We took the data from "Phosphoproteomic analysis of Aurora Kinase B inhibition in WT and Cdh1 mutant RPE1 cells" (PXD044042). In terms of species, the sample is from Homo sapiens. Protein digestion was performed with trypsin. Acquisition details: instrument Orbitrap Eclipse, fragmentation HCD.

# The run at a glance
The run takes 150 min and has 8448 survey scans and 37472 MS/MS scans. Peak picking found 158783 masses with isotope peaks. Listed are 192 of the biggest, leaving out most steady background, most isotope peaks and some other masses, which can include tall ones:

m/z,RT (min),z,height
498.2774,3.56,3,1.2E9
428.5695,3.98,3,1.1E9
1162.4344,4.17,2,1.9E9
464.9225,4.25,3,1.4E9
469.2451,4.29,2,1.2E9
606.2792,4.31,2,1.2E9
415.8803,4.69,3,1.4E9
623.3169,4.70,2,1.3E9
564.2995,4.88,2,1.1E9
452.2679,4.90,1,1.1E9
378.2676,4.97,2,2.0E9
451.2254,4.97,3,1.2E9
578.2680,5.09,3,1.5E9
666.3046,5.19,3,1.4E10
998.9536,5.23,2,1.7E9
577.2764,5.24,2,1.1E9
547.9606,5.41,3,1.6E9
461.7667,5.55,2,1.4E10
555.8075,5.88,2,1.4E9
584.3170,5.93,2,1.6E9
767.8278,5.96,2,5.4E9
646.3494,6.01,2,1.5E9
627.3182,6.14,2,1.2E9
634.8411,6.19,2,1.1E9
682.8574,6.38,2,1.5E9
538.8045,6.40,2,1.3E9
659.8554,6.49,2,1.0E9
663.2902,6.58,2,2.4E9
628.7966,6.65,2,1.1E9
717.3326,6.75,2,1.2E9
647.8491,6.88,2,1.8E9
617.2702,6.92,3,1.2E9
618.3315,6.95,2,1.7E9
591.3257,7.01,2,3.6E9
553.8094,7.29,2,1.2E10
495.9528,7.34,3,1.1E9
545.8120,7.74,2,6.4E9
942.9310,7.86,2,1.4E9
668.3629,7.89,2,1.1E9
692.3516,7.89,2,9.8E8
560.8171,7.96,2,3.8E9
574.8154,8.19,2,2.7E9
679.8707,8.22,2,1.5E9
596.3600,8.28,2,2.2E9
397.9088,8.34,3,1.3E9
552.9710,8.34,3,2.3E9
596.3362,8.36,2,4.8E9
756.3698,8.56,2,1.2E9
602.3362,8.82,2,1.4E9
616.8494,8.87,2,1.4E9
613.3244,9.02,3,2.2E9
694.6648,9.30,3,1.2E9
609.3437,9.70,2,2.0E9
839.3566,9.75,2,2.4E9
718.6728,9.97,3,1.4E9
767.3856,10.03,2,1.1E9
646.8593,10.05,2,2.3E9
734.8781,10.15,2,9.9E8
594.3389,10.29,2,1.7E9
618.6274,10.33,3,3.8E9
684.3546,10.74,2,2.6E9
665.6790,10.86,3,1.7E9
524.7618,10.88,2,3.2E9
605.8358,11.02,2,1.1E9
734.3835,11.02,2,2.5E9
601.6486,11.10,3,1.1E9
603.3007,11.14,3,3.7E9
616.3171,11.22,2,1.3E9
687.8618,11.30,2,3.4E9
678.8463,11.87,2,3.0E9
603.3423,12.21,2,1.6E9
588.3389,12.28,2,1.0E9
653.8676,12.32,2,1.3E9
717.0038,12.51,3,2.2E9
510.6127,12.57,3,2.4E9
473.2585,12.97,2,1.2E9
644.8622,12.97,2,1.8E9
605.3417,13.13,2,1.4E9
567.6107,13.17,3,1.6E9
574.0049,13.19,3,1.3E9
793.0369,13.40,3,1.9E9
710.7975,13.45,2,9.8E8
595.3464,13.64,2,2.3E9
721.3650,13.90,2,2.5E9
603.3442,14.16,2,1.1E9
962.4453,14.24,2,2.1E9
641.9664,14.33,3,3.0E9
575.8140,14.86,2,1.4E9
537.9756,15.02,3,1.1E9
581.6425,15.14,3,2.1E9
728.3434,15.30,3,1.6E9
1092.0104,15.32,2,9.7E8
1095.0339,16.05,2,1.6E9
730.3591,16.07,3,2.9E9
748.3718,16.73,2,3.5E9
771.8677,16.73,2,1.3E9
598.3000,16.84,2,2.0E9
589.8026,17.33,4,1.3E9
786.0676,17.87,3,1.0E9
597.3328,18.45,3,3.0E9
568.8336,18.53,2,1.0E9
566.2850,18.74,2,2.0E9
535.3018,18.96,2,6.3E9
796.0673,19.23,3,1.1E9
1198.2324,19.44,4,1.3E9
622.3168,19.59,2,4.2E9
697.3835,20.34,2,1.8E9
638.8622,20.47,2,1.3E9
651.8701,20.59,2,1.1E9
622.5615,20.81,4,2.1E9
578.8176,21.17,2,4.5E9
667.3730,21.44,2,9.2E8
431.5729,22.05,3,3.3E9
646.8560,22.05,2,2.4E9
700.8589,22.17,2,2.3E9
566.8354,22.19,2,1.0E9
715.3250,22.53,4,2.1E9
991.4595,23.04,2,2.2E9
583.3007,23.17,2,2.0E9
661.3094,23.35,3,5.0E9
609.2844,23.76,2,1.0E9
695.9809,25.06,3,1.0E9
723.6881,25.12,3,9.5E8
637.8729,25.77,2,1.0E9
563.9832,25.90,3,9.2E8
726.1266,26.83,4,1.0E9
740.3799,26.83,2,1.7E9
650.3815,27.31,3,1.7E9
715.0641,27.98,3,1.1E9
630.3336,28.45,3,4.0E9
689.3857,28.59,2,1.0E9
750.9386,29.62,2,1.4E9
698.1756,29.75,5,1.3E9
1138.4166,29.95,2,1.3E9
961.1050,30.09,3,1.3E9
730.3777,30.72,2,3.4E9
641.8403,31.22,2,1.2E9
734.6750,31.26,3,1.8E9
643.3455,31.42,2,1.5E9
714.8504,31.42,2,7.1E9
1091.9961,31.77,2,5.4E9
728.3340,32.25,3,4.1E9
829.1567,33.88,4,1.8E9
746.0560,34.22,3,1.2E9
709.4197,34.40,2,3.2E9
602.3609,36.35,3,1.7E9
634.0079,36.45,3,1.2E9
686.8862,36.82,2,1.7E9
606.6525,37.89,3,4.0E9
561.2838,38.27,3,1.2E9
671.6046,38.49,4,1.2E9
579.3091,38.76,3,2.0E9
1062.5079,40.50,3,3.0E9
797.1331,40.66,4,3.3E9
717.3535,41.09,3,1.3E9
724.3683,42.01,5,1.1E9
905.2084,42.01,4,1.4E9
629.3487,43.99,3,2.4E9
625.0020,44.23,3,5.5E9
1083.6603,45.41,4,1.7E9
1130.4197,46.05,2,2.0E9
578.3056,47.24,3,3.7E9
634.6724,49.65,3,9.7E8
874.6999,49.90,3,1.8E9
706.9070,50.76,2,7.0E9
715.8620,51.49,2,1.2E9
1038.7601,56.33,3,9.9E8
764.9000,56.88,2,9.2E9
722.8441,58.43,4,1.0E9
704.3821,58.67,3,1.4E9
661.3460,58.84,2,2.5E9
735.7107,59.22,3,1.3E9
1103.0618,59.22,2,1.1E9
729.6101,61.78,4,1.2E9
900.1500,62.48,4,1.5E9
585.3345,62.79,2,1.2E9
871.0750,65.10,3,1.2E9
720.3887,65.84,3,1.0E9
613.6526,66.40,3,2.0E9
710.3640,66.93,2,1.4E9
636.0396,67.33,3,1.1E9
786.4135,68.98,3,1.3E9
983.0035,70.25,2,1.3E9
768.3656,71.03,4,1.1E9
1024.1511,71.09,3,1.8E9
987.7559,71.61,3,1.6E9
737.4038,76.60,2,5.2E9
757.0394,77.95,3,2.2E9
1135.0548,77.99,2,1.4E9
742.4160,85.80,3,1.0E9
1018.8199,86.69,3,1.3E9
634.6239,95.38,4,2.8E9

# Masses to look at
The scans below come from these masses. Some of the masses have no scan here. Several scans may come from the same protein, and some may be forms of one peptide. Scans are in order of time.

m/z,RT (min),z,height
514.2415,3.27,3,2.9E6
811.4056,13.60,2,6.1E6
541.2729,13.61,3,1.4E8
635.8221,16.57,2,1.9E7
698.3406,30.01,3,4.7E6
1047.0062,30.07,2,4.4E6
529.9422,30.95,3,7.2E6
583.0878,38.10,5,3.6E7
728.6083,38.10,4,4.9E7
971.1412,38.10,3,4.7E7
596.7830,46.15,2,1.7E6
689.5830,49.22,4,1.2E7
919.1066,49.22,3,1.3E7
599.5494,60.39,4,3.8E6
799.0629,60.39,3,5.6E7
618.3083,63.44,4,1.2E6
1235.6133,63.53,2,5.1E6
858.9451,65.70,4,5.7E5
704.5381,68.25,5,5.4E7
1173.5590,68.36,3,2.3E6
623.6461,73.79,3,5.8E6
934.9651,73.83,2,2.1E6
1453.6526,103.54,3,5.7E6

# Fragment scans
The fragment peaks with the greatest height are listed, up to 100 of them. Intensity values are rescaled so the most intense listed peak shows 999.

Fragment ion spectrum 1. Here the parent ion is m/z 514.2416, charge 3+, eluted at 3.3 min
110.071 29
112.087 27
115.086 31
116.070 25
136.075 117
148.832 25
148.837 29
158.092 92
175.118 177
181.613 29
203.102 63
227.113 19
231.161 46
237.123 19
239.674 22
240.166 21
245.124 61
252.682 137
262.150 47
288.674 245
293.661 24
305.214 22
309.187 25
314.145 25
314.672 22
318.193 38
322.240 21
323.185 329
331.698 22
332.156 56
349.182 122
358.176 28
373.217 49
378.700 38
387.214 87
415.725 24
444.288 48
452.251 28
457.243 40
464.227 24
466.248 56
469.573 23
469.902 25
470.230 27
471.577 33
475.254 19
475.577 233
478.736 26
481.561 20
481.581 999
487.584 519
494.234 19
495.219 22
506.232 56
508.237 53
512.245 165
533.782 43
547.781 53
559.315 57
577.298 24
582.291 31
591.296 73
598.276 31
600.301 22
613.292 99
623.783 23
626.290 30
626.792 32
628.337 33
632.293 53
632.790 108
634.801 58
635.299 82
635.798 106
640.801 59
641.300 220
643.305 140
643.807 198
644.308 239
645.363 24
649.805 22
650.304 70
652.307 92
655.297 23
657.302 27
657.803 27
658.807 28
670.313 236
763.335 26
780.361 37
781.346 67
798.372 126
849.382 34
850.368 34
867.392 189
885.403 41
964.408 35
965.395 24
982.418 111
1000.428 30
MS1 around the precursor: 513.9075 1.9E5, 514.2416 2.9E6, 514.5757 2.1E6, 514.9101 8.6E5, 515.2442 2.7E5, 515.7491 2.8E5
Annotation: 175.118 is y1, 262.150 is y2, 349.182 is y3, 512.245 is y4, 613.292 is y5, 670.313 is y6, 798.372 is y7, 231.161 is b1^2, 288.674 is b2^2, 158.092 is y1-NH3, 245.124 is y2-NH3, 332.156 is y3-NH3, 494.234 is y4-H2O, 495.219 is y4-NH3, 652.307 is y6-H2O, 780.361 is y7-H2O, 781.346 is y7-NH3, 867.392 is y8-H3PO4, 982.418 is y9-H3PO4, 559.315 is b2-NH3, 645.363 is b3-H3PO4, 323.185 is b3-H3PO4^2, 387.214 is b4-H3PO4^2, 415.725 is b5-H3PO4^2, 466.248 is b6-H3PO4^2, 506.232 is b6-H2O^2, 547.781 is b7-H3PO4^2, 591.296 is b8-H3PO4^2, 481.581 is precursor-H3PO4^3, 508.237 is precursor-H2O^3, 112.087 is imm R-NH3, 136.075 is imm Y, 305.214 is cleaved tag
Possible sequences:
1. [+304.2071]-RDS[+79.9663]QGTYSSR (99%)

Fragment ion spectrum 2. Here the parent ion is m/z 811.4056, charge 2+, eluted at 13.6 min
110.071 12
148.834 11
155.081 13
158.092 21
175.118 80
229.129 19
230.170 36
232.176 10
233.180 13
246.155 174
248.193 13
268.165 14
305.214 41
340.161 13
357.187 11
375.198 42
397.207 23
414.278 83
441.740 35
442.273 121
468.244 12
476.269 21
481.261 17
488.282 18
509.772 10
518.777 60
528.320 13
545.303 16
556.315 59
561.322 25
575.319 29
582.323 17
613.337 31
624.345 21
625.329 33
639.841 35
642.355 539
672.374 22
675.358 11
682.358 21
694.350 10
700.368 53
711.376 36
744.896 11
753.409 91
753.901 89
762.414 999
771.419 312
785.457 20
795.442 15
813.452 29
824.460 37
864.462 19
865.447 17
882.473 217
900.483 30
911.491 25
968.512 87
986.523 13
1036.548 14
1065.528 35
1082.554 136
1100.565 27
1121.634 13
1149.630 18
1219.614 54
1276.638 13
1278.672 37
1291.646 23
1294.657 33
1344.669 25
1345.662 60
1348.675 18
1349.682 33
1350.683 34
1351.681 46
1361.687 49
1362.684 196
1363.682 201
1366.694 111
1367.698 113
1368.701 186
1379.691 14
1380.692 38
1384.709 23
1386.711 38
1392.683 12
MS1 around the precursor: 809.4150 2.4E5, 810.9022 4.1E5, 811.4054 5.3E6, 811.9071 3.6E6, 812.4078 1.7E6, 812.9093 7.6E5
Annotation: 175.118 is y1, 246.155 is y2, 375.198 is y3, 488.282 is y4, 545.303 is y5, 642.355 is y6, 442.273 is b1, 556.315 is b2, 613.337 is b3, 700.368 is b4, 813.452 is b5, 158.092 is y1-NH3, 229.129 is y2-NH3, 357.187 is y3-H2O, 624.345 is y6-H2O, 625.329 is y6-NH3, 711.376 is y7-H3PO4, 824.460 is y8-H3PO4, 911.491 is y9-H3PO4, 968.512 is y10-H3PO4, 1082.554 is y11-H3PO4, 682.358 is b4-H2O, 795.442 is b5-H2O, 882.473 is b6-H3PO4, 441.740 is b6-H3PO4^2, 1036.548 is b8-H3PO4, 518.777 is b8-H3PO4^2, 1149.630 is b9-H3PO4, 575.319 is b9-H3PO4^2, 1278.672 is b10-H3PO4, 639.841 is b10-H3PO4^2, 675.358 is b11-H3PO4^2, 414.278 is a1, 528.320 is a2, 672.374 is a4, 785.457 is a5, 762.414 is precursor-H3PO4^2, 155.081 is internal PG, 268.165 is internal PGL, 397.207 is internal PGLE, 468.244 is internal PGLEA, 110.071 is imm H, 305.214 is cleaved tag
Possible sequences:
1. [+304.2071]-HNGSLS[+79.9663]PGLEAR (99%)

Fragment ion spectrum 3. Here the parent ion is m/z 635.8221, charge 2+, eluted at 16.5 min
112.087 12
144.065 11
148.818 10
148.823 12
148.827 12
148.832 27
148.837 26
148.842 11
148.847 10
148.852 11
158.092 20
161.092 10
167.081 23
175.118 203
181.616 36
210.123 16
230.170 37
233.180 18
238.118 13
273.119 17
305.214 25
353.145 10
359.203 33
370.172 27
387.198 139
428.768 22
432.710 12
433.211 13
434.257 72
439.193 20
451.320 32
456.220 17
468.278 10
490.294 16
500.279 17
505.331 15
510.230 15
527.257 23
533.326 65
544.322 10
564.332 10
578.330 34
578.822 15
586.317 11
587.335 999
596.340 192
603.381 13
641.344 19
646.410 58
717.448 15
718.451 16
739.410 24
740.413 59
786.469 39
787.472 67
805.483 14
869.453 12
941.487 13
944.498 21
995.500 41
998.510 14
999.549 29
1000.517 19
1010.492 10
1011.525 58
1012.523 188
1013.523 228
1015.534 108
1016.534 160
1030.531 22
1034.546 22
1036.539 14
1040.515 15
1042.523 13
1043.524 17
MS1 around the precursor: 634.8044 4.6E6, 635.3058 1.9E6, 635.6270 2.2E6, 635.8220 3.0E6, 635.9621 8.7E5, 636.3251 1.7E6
Annotation: 175.118 is y1, 387.198 is y3, 434.257 is b1, 533.326 is b2, 646.410 is b3, 717.448 is b4, 158.092 is y1-NH3, 273.119 is y2-NH3, 370.172 is y3-NH3, 456.220 is y4-H3PO4, 527.257 is y5-H3PO4, 739.410 is y7-H3PO4, 786.469 is b5-H3PO4, 505.331 is a2, 112.087 is imm R-NH3, 305.214 is cleaved tag
Possible sequences:
1. [+304.2071]-EVLAS[+79.9663]PDR (99%)

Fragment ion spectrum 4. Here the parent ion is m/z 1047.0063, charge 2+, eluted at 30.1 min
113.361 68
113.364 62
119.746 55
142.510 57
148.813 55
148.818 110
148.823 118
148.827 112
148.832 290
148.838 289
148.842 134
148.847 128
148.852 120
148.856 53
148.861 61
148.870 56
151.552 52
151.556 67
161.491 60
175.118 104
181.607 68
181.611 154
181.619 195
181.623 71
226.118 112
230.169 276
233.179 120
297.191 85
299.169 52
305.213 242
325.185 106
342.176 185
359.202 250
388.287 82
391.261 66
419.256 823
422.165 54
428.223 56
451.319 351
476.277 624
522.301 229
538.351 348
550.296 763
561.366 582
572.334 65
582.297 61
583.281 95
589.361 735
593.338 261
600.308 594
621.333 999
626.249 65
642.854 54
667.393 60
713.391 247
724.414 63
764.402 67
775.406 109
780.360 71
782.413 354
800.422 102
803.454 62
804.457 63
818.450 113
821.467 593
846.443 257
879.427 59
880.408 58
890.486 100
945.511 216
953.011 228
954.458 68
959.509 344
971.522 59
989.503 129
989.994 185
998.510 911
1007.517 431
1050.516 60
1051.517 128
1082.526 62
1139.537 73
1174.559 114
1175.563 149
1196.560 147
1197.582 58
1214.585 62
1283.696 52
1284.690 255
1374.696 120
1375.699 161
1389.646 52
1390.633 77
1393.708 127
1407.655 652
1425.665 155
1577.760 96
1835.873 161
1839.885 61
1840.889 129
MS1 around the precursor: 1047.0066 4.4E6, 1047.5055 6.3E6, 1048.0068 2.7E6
Annotation: 451.319 is y1, 538.351 is y2, 667.393 is y3, 724.414 is y4, 821.467 is y5, 419.256 is b1, 550.296 is b2, 621.333 is b3, 775.406 is b5, 846.443 is b6, 945.511 is b7, 803.454 is y5-H2O, 890.486 is y6-H3PO4, 1050.516 is y7-H3PO4, 1374.696 is y11-H3PO4, 1174.559 is b9-H3PO4, 391.261 is a1, 522.301 is a2, 593.338 is a3, 818.450 is a6, 226.118 is internal APG, 325.185 is internal PGAV, 305.213 is cleaved tag, 804.457 is y5-H2O M+1, 1175.563 is b9-H3PO4 M+1, 1375.699 is y11-H3PO4 M+1
Possible sequences:
1. [+304.2071]-NMAPGAVC[+57.0215]S[+79.9663]PGESK[+304.2071] (99%)

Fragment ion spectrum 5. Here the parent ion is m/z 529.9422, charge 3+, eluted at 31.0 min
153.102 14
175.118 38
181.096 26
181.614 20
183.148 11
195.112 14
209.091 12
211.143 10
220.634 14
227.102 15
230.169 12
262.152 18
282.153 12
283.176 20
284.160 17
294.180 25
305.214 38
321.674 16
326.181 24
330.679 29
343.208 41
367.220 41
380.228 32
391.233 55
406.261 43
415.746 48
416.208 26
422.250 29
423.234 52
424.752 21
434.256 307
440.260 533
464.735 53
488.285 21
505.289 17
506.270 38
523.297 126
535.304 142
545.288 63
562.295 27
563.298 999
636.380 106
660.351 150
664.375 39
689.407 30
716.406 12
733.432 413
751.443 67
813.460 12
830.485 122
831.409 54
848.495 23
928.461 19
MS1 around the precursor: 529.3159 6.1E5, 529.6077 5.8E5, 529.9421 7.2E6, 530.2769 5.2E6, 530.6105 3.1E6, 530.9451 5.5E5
Annotation: 175.118 is y1, 343.208 is y3, 440.260 is y4, 220.634 is y4^2, 831.409 is y7, 416.208 is y7^2, 928.461 is y8, 464.735 is y8^2, 434.256 is b1, 563.298 is b2, 660.351 is b3, 326.181 is y3-NH3, 422.250 is y4-H2O, 423.234 is y4-NH3, 523.297 is y5-H3PO4, 262.152 is y5-H3PO4^2, 636.380 is y6-H3PO4, 733.432 is y7-H3PO4, 367.220 is y7-H3PO4^2, 830.485 is y8-H3PO4, 415.746 is y8-H3PO4^2, 545.288 is b2-H2O, 406.261 is a1, 535.304 is a2, 183.148 is internal PL-CO, 195.112 is internal PP, 209.091 is internal EP-H2O, 211.143 is internal PL, 227.102 is internal EP, 305.214 is cleaved tag
Possible sequences:
1. [+304.2071]-EEPPPLT[+79.9663]PPAR (99%)

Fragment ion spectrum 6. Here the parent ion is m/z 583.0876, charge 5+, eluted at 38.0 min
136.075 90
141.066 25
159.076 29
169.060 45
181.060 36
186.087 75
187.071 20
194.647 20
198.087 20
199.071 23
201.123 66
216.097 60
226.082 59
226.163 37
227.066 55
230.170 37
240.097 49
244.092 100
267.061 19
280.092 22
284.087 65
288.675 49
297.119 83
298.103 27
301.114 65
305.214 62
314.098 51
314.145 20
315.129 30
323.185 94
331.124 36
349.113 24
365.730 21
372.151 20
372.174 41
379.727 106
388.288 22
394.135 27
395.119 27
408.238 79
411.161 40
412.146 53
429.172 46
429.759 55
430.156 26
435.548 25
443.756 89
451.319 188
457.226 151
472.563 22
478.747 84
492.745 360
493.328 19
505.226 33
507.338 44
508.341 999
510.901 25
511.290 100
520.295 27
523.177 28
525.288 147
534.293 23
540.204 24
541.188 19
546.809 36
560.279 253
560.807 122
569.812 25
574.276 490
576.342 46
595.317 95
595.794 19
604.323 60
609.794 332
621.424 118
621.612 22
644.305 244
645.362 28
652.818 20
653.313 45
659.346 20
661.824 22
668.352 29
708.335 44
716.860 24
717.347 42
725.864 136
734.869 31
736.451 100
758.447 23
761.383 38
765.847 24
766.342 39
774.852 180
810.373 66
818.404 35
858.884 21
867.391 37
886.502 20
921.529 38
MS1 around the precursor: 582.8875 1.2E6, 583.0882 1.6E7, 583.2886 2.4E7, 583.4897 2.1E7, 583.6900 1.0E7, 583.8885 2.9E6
Annotation: 451.319 is y1, 226.163 is y1^2, 508.341 is y2, 621.424 is y3, 736.451 is y4, 921.529 is y6, 576.342 is b2, 288.675 is b2^2, 372.174 is b3^2, 457.226 is b5^2, 492.745 is b6^2, 574.276 is b7^2, 609.794 is b8^2, 653.313 is b9^2, 717.347 is b10^2, 774.852 is b11^2, 810.373 is b12^2, 867.391 is b13^2, 645.362 is b3-H3PO4, 323.185 is b3-H3PO4^2, 758.447 is b4-H3PO4, 379.727 is b4-H3PO4^2, 408.238 is b5-H3PO4^2, 886.502 is b6-H3PO4, 443.756 is b6-H3PO4^2, 525.288 is b7-H3PO4^2, 560.807 is b8-H3PO4^2, 604.323 is b9-H3PO4^2, 644.305 is b9-H2O^2, 668.352 is b10-H3PO4^2, 708.335 is b10-H2O^2, 725.864 is b11-H3PO4^2, 765.847 is b11-H2O^2, 766.342 is b11-NH3^2, 761.383 is b12-H3PO4^2, 818.404 is b13-H3PO4^2, 858.884 is b13-NH3^2, 141.066 is internal AS-H2O, 159.076 is internal AS, 186.087 is internal AN, 187.071 is internal DA, 198.087 is internal SQ-H2O, 216.097 is internal SQ, 244.092 is internal QD, 301.114 is internal DAN, 314.145 is internal QGQ, 315.129 is internal QDA, 331.124 is internal SQD, 372.151 is internal NEQ, 429.172 is internal QDAN, 430.156 is internal DANE, 136.075 is imm Y, 305.214 is cleaved tag
Possible sequences:
1. [+304.2071]-RDS[+79.9663]LGAYASQDANEQGQDLGK[+304.2071] (99%)

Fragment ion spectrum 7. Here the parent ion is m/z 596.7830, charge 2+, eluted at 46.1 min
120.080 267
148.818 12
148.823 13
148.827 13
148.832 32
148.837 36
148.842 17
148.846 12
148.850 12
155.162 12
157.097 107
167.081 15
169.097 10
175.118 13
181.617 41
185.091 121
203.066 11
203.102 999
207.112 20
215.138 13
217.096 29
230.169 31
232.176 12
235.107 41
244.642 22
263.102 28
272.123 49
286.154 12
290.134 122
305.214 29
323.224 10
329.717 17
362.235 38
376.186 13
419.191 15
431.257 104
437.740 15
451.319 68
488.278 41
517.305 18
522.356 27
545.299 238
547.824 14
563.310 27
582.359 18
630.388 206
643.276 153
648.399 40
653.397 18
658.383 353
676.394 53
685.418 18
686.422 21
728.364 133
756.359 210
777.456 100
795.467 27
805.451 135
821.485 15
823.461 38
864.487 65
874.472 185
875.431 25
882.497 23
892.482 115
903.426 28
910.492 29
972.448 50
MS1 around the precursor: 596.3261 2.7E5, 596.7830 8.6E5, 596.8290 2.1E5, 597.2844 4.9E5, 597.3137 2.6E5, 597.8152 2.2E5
Annotation: 203.102 is y2, 290.134 is y3, 362.235 is b1, 643.276 is b4, 756.359 is b5, 903.426 is b6, 185.091 is y2-H2O, 272.123 is y3-H2O, 419.191 is y4-H2O, 431.257 is b2-H3PO4, 488.278 is b3-H3PO4, 545.299 is b4-H3PO4, 658.383 is b5-H3PO4, 805.451 is b6-H3PO4, 892.482 is b7-H3PO4, 972.448 is b7-H2O, 728.364 is a5, 875.431 is a6, 207.112 is internal FS-CO, 217.096 is internal FS-H2O, 235.107 is internal FS, 120.080 is imm F, 305.214 is cleaved tag
Possible sequences:
1. [+304.2071]-GS[+79.9663]GGLFSPS (99%)

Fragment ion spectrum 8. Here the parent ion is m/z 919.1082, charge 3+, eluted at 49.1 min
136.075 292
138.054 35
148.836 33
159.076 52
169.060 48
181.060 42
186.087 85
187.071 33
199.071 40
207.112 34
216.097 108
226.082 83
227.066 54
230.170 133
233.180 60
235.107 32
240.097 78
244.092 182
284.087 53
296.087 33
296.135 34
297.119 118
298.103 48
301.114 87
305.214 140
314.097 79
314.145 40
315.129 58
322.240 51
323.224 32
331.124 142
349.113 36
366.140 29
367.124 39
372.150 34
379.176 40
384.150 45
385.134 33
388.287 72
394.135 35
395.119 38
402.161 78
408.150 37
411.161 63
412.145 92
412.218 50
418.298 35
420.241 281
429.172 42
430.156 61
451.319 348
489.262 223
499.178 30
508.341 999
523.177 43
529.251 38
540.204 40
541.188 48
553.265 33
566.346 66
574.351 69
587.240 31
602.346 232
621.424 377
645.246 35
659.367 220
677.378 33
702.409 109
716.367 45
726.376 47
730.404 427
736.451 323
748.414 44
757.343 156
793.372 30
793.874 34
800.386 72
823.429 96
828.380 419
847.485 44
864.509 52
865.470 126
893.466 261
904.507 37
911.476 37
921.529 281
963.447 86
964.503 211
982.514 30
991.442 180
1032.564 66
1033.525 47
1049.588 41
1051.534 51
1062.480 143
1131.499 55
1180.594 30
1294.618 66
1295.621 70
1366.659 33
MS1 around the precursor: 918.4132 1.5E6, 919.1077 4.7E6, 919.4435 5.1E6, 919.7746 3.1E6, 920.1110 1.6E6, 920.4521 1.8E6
Relative to scan 6, this peptide measures about 156.10 Da lighter. Recurring here: that scan's y1, y2, y3, y4 and y6. Shifted by that mass: that scan's b2 to 420.241 (b1 here).
Annotation: 451.319 is y1, 508.341 is y2, 621.424 is y3, 736.451 is y4, 864.509 is y5, 921.529 is y6, 1049.588 is y7, 420.241 is b1, 587.240 is b2, 757.343 is b4, 828.380 is b5, 991.442 is b6, 1062.480 is b7, 847.485 is y5-NH3, 904.507 is y6-NH3, 1032.564 is y7-NH3, 489.262 is b2-H3PO4, 602.346 is b3-H3PO4, 659.367 is b4-H3PO4, 730.404 is b5-H3PO4, 893.466 is b6-H3PO4, 964.503 is b7-H3PO4, 1051.534 is b8-H3PO4, 1131.499 is b8-H2O, 1294.618 is b10-H3PO4, 800.386 is a5, 963.447 is a6, 159.076 is internal AS, 186.087 is internal AN, 187.071 is internal DA, 207.112 is internal AY-CO, 216.097 is internal SQ, 235.107 is internal AY, 244.092 is internal QD, 301.114 is internal DAN, 314.145 is internal QGQ, 315.129 is internal QDA, 331.124 is internal SQD, 372.150 is internal NEQ, 402.161 is internal ASQD, 429.172 is internal QDAN, 430.156 is internal DANE, 136.075 is imm Y, 305.214 is cleaved tag, 1295.621 is b10-H3PO4 M+1
Possible sequences:
1. [+304.2071]-DS[+79.9663]LGAYASQDANEQGQDLGK[+304.2071] (99%)

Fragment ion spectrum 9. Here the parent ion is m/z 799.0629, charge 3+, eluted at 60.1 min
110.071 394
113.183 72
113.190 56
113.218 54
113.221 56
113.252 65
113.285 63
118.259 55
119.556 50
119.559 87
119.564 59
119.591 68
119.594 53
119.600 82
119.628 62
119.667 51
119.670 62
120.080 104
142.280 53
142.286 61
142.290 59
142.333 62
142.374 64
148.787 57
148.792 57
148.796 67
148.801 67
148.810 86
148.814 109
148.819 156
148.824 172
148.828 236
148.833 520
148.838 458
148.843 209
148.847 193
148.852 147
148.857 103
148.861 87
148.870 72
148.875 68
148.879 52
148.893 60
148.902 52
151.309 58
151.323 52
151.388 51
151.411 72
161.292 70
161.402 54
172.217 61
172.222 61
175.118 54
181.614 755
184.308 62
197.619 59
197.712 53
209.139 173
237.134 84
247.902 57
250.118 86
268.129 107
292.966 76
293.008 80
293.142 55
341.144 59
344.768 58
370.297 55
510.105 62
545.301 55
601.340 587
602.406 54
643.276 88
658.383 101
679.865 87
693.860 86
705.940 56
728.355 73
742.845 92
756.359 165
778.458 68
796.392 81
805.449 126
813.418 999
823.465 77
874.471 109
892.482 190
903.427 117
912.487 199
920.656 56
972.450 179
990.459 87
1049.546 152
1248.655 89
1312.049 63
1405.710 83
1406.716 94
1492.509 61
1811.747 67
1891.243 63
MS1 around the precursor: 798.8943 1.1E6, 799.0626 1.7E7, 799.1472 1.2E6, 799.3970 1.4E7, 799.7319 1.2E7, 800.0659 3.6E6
Compared with scan 7, the neutral mass is about 1202.62 Da heavier. Shared peaks include that scan's b4, b5 and b6. Shifted by that mass: scan 7's y2 to 1405.710 (y14 here).
Annotation: 175.118 is y1, 601.340 is y6, 813.418 is y8, 912.487 is y9, 1049.546 is y10, 1405.710 is y14, 643.276 is b4, 756.359 is b5, 903.427 is b6, 990.459 is b7, 796.392 is y8-NH3, 545.301 is b4-H3PO4, 658.383 is b5-H3PO4, 805.449 is b6-H3PO4, 892.482 is b7-H3PO4, 972.450 is b7-H2O, 1248.655 is b11-H3PO4, 341.144 is internal PDGA, 110.071 is imm H, 120.080 is imm F, 1406.716 is y14 M+1
Possible sequences:
1. [+304.2071]-GS[+79.9663]GGLFSPSTAHVPDGALGQR (90%)

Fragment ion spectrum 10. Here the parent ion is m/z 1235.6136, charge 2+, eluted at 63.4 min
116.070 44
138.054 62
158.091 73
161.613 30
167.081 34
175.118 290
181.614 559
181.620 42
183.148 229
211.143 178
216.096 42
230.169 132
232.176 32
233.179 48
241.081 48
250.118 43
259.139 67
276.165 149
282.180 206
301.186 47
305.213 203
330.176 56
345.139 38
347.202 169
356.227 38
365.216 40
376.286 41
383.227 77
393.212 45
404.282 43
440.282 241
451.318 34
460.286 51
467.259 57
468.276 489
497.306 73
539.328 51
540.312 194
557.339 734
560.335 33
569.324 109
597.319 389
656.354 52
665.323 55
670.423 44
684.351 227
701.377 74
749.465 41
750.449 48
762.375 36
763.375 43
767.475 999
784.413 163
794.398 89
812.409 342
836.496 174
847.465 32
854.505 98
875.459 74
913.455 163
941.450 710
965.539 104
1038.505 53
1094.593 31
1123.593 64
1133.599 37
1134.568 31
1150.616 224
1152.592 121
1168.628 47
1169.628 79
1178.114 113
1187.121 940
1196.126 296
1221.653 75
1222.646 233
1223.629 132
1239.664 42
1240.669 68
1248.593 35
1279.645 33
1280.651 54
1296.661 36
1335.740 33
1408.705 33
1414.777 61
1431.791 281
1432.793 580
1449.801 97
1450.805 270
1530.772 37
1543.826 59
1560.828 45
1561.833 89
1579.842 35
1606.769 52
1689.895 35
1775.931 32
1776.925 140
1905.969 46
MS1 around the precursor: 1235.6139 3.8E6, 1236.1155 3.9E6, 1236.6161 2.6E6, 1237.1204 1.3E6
Annotation: 175.118 is y1, 276.165 is y2, 347.202 is y3, 460.286 is y4, 557.339 is y5, 670.423 is y6, 767.475 is y7, 1248.593 is y11, 468.276 is b1, 597.319 is b2, 684.351 is b3, 812.409 is b4, 941.450 is b5, 1038.505 is b6, 1279.645 is b9, 158.091 is y1-NH3, 259.139 is y2-NH3, 330.176 is y3-NH3, 539.328 is y5-H2O, 540.312 is y5-NH3, 749.465 is y7-H2O, 750.449 is y7-NH3, 836.496 is y8-H3PO4, 965.539 is y9-H3PO4, 1150.616 is y11-H3PO4, 1221.653 is y12-H3PO4, 1431.791 is y14-H3PO4, 1560.828 is y15-H3PO4, 1775.931 is y17-H3PO4, 794.398 is b4-H2O, 1134.568 is b7-NH3, 440.282 is a1, 569.324 is a2, 656.354 is a3, 784.413 is a4, 913.455 is a5, 183.148 is internal PL-CO, 211.143 is internal PL, 216.096 is internal SQ, 282.180 is internal PLA, 345.139 is internal ESQ, 383.227 is internal PLAT, 467.259 is internal PLAGQ, 305.213 is cleaved tag
Possible sequences:
1. [+304.2071]-YESQEPLAGQES[+79.9663]PLPLATR (99%)

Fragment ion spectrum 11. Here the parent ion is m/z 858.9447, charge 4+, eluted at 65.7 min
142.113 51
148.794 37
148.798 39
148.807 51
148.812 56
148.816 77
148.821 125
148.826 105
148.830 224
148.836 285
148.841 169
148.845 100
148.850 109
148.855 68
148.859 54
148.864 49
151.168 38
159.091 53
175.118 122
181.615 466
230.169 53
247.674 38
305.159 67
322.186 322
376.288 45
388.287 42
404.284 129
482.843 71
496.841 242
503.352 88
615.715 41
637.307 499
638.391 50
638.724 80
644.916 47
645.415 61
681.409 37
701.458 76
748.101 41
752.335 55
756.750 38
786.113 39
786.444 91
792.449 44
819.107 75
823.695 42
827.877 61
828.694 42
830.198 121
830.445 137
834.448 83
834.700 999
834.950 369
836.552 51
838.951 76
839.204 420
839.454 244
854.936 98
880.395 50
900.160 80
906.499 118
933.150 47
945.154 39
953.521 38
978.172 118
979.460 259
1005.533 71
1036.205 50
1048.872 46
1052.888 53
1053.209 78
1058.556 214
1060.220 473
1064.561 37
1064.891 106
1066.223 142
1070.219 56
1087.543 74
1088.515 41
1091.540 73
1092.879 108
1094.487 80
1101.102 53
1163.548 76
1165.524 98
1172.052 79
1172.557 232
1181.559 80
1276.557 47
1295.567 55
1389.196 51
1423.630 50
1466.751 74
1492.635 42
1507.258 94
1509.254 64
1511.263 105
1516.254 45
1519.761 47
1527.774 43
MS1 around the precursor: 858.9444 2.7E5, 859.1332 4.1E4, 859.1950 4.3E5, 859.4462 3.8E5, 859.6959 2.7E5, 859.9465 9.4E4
Annotation: 175.118 is y1, 322.186 is y2, 637.307 is y4, 752.335 is y5, 880.395 is y6, 979.460 is y7, 1094.487 is y8, 1165.524 is y9, 404.284 is b1, 503.352 is b2, 496.841 is b4^2, 644.916 is b7^2, 701.458 is b8^2, 756.750 is b15^3, 305.159 is y2-NH3, 1276.557 is y10-H2O, 1492.635 is y12-NH3, 1172.052 is y20-H3PO4^2, 376.288 is a1, 834.448 is precursor-H3PO4^4, 159.091 is imm W, 645.415 is b7^2 M+1
Possible sequences:
1. [+304.2071]-VVGK[+304.2071]PAQLGT[+79.9663]QRSQEADVQDWEFR (55%)
2. [+304.2071]-VVGK[+304.2071]PAQLGTQRS[+79.9663]QEADVQDWEFR (40%)
Too few site-determining ions to place the modification firmly.

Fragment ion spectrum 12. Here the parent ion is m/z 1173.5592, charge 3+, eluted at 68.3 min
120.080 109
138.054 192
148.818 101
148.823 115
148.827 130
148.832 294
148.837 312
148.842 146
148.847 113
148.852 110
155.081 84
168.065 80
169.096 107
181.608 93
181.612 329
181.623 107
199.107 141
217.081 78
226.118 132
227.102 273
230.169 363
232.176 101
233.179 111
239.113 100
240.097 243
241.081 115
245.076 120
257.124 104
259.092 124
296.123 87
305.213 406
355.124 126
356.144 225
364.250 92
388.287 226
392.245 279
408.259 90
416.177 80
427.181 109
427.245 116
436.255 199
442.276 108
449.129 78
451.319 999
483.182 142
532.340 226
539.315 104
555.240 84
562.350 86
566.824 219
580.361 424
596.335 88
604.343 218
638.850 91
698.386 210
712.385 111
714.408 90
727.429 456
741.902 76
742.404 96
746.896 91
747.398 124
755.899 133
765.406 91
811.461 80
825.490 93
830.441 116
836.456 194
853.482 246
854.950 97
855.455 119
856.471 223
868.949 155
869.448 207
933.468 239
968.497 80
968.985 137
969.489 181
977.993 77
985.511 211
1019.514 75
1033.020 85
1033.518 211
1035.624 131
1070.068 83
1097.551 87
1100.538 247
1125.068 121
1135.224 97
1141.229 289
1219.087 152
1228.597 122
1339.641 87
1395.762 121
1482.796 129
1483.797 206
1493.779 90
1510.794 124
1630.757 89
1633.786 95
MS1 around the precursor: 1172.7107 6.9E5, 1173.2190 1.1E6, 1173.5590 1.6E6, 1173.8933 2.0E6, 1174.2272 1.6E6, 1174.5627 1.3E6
Annotation: 451.319 is y1, 580.361 is y2, 727.429 is y3, 856.471 is y4, 985.511 is y5, 1100.538 is y6, 1228.597 is y7, 392.245 is b1, 539.315 is b2, 596.335 is b3, 853.482 is b5, 427.245 is b5^2, 562.350 is y2-H2O, 1339.641 is y8-NH3, 836.456 is b5-NH3, 566.824 is b8-H3PO4^2, 638.850 is b10-H3PO4^2, 712.385 is b11-H3PO4^2, 1510.794 is b12-H3PO4, 755.899 is b12-H3PO4^2, 868.949 is b14-H3PO4^2, 933.468 is b15-H3PO4^2, 968.985 is b16-H3PO4^2, 1033.020 is b17-H3PO4^2, 364.250 is a1, 825.490 is a5, 356.144 is internal PEE, 427.181 is internal PEEA, 555.240 is internal PEEAQ, 120.080 is imm F, 305.213 is cleaved tag, 869.448 is b14-H3PO4^2 M+1, 969.489 is b16-H3PO4^2 M+1
Possible sequences:
1. [+304.2071]-SFGTRPLS[+79.9663]SGFSPEEAQQQDEEFEK[+304.2071] (95%)

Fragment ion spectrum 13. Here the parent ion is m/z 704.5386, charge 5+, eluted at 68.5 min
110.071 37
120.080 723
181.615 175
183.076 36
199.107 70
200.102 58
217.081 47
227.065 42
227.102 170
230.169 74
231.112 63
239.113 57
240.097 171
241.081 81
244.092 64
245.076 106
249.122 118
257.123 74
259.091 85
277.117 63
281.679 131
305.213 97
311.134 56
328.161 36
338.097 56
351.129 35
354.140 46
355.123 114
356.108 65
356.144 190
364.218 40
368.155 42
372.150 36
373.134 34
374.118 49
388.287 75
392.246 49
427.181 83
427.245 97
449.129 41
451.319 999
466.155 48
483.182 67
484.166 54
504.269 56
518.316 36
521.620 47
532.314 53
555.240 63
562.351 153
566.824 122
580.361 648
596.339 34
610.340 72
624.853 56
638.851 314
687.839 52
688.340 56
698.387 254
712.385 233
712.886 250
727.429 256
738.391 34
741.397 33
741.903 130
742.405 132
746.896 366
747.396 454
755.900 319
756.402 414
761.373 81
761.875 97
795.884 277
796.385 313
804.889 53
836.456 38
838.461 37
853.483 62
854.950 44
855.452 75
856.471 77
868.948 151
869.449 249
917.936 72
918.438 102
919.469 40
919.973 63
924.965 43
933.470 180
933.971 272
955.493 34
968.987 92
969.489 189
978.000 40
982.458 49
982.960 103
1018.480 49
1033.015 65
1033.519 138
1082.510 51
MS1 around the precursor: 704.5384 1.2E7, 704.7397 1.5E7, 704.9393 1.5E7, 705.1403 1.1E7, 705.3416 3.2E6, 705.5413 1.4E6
Same neutral mass as scan 12, at another charge and at about the same time. Recurring here: scan 12's b1, b3, b5, b5^2, y1, y2, y3 and y4.
Annotation: 451.319 is y1, 580.361 is y2, 727.429 is y3, 364.218 is y3^2, 856.471 is y4, 392.246 is b1, 596.339 is b3, 853.483 is b5, 427.245 is b5^2, 532.314 is b7^2, 687.839 is b10^2, 761.373 is b11^2, 804.889 is b12^2, 917.936 is b14^2, 982.458 is b15^2, 562.351 is y2-H2O, 281.679 is y2-H2O^2, 838.461 is y4-H2O, 836.456 is b5-NH3, 566.824 is b8-H3PO4^2, 610.340 is b9-H3PO4^2, 638.851 is b10-H3PO4^2, 712.385 is b11-H3PO4^2, 755.900 is b12-H3PO4^2, 795.884 is b12-H2O^2, 868.948 is b14-H3PO4^2, 933.470 is b15-H3PO4^2, 968.987 is b16-H3PO4^2, 1033.015 is b17-H3PO4^2, 199.107 is internal PE-CO, 200.102 is internal AQ, 217.081 is internal DE-CO, 227.065 is internal DE-H2O, 227.102 is internal PE, 241.081 is internal EE-H2O, 244.092 is internal QD, 245.076 is internal DE, 249.122 is internal EF-CO, 257.123 is internal QQ, 259.091 is internal EE, 277.117 is internal EF, 328.161 is internal AQQ, 355.123 is internal QDE-H2O, 356.108 is internal DEE-H2O, 356.144 is internal PEE, 372.150 is internal QQD, 373.134 is internal QDE, 374.118 is internal DEE, 427.181 is internal PEEA, 555.240 is internal PEEAQ, 120.080 is imm F, 305.213 is cleaved tag, 688.340 is b10^2 M+1, 712.886 is b11-H3PO4^2 M+1, 756.402 is b12-H3PO4^2 M+1, 761.875 is b11^2 M+1, 796.385 is b12-H2O^2 M+1, 869.449 is b14-H3PO4^2 M+1, 918.438 is b14^2 M+1, 933.971 is b15-H3PO4^2 M+1, 969.489 is b16-H3PO4^2 M+1, 982.960 is b15^2 M+1, 1033.519 is b17-H3PO4^2 M+1
Possible sequences:
1. [+304.2071]-SFGTRPLS[+79.9663]SGFSPEEAQQQDEEFEK[+304.2071] (90%)
2. [+304.2071]-SFGTRPLSS[+79.9663]GFSPEEAQQQDEEFEK[+304.2071] (5%)
Too few site-determining ions to place the modification firmly.

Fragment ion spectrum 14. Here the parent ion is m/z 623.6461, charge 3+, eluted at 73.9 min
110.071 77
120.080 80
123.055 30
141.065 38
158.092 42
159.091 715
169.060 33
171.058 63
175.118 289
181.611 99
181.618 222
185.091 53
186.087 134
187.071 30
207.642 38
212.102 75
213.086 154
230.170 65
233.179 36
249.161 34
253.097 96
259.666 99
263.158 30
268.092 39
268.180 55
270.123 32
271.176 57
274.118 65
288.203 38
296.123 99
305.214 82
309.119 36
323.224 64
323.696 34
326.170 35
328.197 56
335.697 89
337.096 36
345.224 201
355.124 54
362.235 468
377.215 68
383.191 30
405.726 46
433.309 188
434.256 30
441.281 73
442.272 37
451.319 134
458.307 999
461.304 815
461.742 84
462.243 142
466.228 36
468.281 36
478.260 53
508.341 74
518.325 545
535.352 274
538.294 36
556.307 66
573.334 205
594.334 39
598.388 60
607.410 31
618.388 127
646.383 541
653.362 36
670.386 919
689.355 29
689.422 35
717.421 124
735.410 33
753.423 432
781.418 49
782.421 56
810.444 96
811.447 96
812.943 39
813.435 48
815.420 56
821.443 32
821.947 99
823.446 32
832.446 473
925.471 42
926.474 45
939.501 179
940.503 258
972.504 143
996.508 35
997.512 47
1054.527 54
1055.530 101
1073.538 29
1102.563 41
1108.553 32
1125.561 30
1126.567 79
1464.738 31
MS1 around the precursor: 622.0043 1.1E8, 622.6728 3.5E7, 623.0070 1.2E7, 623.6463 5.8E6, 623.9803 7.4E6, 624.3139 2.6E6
Annotation: 175.118 is y1, 288.203 is y2, 345.224 is y3, 458.307 is y4, 573.334 is y5, 670.386 is y6, 335.697 is y6^2, 362.235 is b1, 461.304 is b2, 518.325 is b3, 646.383 is b4, 717.421 is b5, 832.446 is b6, 158.092 is y1-NH3, 271.176 is y2-NH3, 328.197 is y3-NH3, 441.281 is y4-NH3, 556.307 is y5-NH3, 653.362 is y6-NH3, 753.423 is y7-H3PO4, 377.215 is y7-H3PO4^2, 939.501 is y8-H3PO4, 1054.527 is y9-H3PO4, 1125.561 is y10-H3PO4, 815.420 is b6-NH3, 433.309 is a2, 618.388 is a4, 689.422 is a5, 185.091 is internal PD-CO, 186.087 is internal GQ, 187.071 is internal AD, 213.086 is internal PD, 326.170 is internal PDL, 383.191 is internal PDLG, 159.091 is imm W, 305.214 is cleaved tag
Possible sequences:
1. [+304.2071]-GVGQADWT[+79.9663]PDLGLR (99%)

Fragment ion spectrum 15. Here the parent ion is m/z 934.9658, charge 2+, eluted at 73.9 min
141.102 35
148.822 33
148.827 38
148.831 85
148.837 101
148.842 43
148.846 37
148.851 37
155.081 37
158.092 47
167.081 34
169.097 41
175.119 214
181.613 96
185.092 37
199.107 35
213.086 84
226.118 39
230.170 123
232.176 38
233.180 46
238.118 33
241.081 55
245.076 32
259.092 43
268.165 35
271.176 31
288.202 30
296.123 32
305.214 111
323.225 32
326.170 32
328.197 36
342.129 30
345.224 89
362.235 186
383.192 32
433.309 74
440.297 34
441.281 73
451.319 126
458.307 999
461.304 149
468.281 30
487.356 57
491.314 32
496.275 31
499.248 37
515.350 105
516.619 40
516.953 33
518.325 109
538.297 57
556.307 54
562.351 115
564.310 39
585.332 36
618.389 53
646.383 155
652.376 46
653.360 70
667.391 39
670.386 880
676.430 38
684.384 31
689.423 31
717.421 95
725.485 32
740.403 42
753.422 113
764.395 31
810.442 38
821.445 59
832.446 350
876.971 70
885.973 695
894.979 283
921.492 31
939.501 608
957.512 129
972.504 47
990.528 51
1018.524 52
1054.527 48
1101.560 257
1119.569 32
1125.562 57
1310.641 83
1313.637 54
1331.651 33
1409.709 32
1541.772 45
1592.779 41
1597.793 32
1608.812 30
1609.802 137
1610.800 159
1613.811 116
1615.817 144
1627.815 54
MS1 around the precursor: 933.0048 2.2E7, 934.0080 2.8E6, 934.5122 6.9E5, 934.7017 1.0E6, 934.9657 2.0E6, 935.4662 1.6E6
The same neutral mass as scan 14, in a different charge state and at about the same time. Recurring here: that scan's b4, b5, b6, y1, y2, y3, y4 and y6.
Annotation: 175.119 is y1, 288.202 is y2, 345.224 is y3, 458.307 is y4, 670.386 is y6, 362.235 is b1, 461.304 is b2, 518.325 is b3, 646.383 is b4, 717.421 is b5, 832.446 is b6, 1018.524 is b7, 158.092 is y1-NH3, 271.176 is y2-NH3, 328.197 is y3-NH3, 440.297 is y4-H2O, 441.281 is y4-NH3, 556.307 is y5-NH3, 652.376 is y6-H2O, 653.360 is y6-NH3, 753.422 is y7-H3PO4, 939.501 is y8-H3PO4, 1054.527 is y9-H3PO4, 1125.562 is y10-H3PO4, 1310.641 is y12-H3PO4, 1409.709 is y13-H3PO4, 1101.560 is b8-H3PO4, 1313.637 is b10-H3PO4, 433.309 is a2, 618.389 is a4, 689.423 is a5, 990.528 is a7, 885.973 is precursor-H3PO4^2, 185.092 is internal PD-CO, 213.086 is internal PD, 326.170 is internal PDL, 383.192 is internal PDLG, 496.275 is internal PDLGL, 305.214 is cleaved tag
Possible sequences:
1. [+304.2071]-GVGQADWT[+79.9663]PDLGLR (99%)

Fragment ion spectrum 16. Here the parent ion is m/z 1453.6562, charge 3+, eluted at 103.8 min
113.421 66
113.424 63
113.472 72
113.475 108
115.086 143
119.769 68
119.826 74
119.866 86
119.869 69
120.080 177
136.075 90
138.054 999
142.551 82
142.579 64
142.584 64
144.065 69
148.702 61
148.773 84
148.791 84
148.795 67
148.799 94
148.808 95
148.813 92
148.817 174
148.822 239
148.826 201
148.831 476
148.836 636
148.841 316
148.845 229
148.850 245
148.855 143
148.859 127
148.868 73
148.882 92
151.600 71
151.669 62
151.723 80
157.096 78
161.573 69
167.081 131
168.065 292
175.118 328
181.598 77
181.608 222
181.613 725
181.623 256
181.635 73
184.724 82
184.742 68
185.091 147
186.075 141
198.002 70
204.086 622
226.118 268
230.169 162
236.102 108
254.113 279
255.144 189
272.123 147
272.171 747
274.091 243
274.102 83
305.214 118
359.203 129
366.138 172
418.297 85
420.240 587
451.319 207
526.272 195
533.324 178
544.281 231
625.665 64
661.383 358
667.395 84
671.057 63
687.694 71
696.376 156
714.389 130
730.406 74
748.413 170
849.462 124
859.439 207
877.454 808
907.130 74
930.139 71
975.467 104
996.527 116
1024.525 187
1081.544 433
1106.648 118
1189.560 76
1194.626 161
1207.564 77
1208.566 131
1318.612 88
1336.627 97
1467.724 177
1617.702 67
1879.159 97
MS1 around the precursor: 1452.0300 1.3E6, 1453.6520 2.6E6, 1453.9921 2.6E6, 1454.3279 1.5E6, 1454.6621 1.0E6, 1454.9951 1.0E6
Annotation: 175.118 is y1, 272.171 is y2, 420.240 is b1, 533.324 is b2, 661.383 is b3, 748.413 is b4, 877.454 is b5, 1024.525 is b6, 1081.544 is b7, 1194.626 is b8, 1467.724 is b11, 255.144 is y2-NH3, 526.272 is y6-H3PO4, 696.376 is y8-H3PO4, 1189.560 is y12-H3PO4, 730.406 is b4-H2O, 859.439 is b5-H2O, 849.462 is a5, 996.527 is a6, 254.113 is internal PSS-H2O, 272.123 is internal PSS, 274.102 is internal TGD, 120.080 is imm F, 136.075 is imm Y, 305.214 is cleaved tag
Possible sequences:
1. [+304.2071]-DLQSEFGITGDPQPSSFSPSSWC[+57.0215]QGASQDYGLGGAS[+79.9663]PR as its M+1 isotope (30%)
2. [+304.2071]-DLQSEFGITGDPQPSSFS[+79.9663]PSSWC[+57.0215]QGASQDYGLGGASPR as its M+1 isotope (25%)
3. [+304.2071]-DLQSEFGITGDPQPSSFSPSS[+79.9663]WC[+57.0215]QGASQDYGLGGASPR as its M+1 isotope (5%)
4. [+304.2071]-DLQSEFGITGDPQPS[+79.9663]SFSPSSWC[+57.0215]QGASQDYGLGGASPR as its M+1 isotope (5%)
Too few site-determining ions to place the modification firmly.

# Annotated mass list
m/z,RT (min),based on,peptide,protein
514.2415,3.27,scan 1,[+304.2071]-RDS[+79.9663]QGTYSSR,TNKS1BP1
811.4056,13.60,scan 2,[+304.2071]-HNGSLS[+79.9663]PGLEAR,TNKS1BP1
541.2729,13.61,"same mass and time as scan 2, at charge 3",[+304.2071]-HNGSLS[+79.9663]PGLEAR,TNKS1BP1
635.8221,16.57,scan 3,[+304.2071]-EVLAS[+79.9663]PDR,TNKS1BP1
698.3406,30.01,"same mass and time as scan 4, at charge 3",[+304.2071]-NMAPGAVC[+57.0215]S[+79.9663]PGESK[+304.2071],TNKS1BP1
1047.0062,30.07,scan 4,[+304.2071]-NMAPGAVC[+57.0215]S[+79.9663]PGESK[+304.2071],TNKS1BP1
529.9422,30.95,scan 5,[+304.2071]-EEPPPLT[+79.9663]PPAR,TNKS1BP1
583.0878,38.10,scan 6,[+304.2071]-RDS[+79.9663]LGAYASQDANEQGQDLGK[+304.2071],TNKS1BP1
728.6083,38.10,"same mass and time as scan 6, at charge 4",[+304.2071]-RDS[+79.9663]LGAYASQDANEQGQDLGK[+304.2071],TNKS1BP1
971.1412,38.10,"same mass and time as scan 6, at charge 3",[+304.2071]-RDS[+79.9663]LGAYASQDANEQGQDLGK[+304.2071],TNKS1BP1
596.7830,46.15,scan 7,[+304.2071]-GS[+79.9663]GGLFSPS,TNKS1BP1
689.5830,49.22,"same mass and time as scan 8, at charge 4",[+304.2071]-DS[+79.9663]LGAYASQDANEQGQDLGK[+304.2071],TNKS1BP1
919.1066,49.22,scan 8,[+304.2071]-DS[+79.9663]LGAYASQDANEQGQDLGK[+304.2071],TNKS1BP1
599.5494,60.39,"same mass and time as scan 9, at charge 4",[+304.2071]-GS[+79.9663]GGLFSPSTAHVPDGALGQR,TNKS1BP1
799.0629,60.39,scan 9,[+304.2071]-GS[+79.9663]GGLFSPSTAHVPDGALGQR,TNKS1BP1
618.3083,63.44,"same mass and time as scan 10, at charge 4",[+304.2071]-YESQEPLAGQES[+79.9663]PLPLATR,TNKS1BP1
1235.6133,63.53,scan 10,[+304.2071]-YESQEPLAGQES[+79.9663]PLPLATR,TNKS1BP1
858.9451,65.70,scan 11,[+304.2071]-VVGK[+304.2071]PAQLGT[+79.9663]QRSQEADVQDWEFR (site uncertain),TNKS1BP1
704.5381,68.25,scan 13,[+304.2071]-SFGTRPLS[+79.9663]SGFSPEEAQQQDEEFEK[+304.2071] (site uncertain),TNKS1BP1
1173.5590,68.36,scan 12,[+304.2071]-SFGTRPLS[+79.9663]SGFSPEEAQQQDEEFEK[+304.2071],TNKS1BP1
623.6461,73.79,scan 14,[+304.2071]-GVGQADWT[+79.9663]PDLGLR,TNKS1BP1
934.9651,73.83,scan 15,[+304.2071]-GVGQADWT[+79.9663]PDLGLR,TNKS1BP1
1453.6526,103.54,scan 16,[+304.2071]-DLQSEFGITGDPQPSSFSPSSWC[+57.0215]QGASQDYGLGGAS[+79.9663]PR as its M+1 isotope (only a guess),"TNKS1BP1, if the peptide is right"

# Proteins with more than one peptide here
- Scans 1, 2, 3, 4, 5, 6, 7, 8, 9, 10, 11, 12, 13, 14 and 15: 13 peptides of 182 kDa tankyrase-1-binding protein (TNKS1BP1, Q9C0C2). These scans cover residues 125-135, 174-181, 590-608, 824-847, 849-858, 891-911, 976-1000, 1023-1043, 1275-1302 and 1380-1391 of its 1729 residues. Scan 16 may belong here too.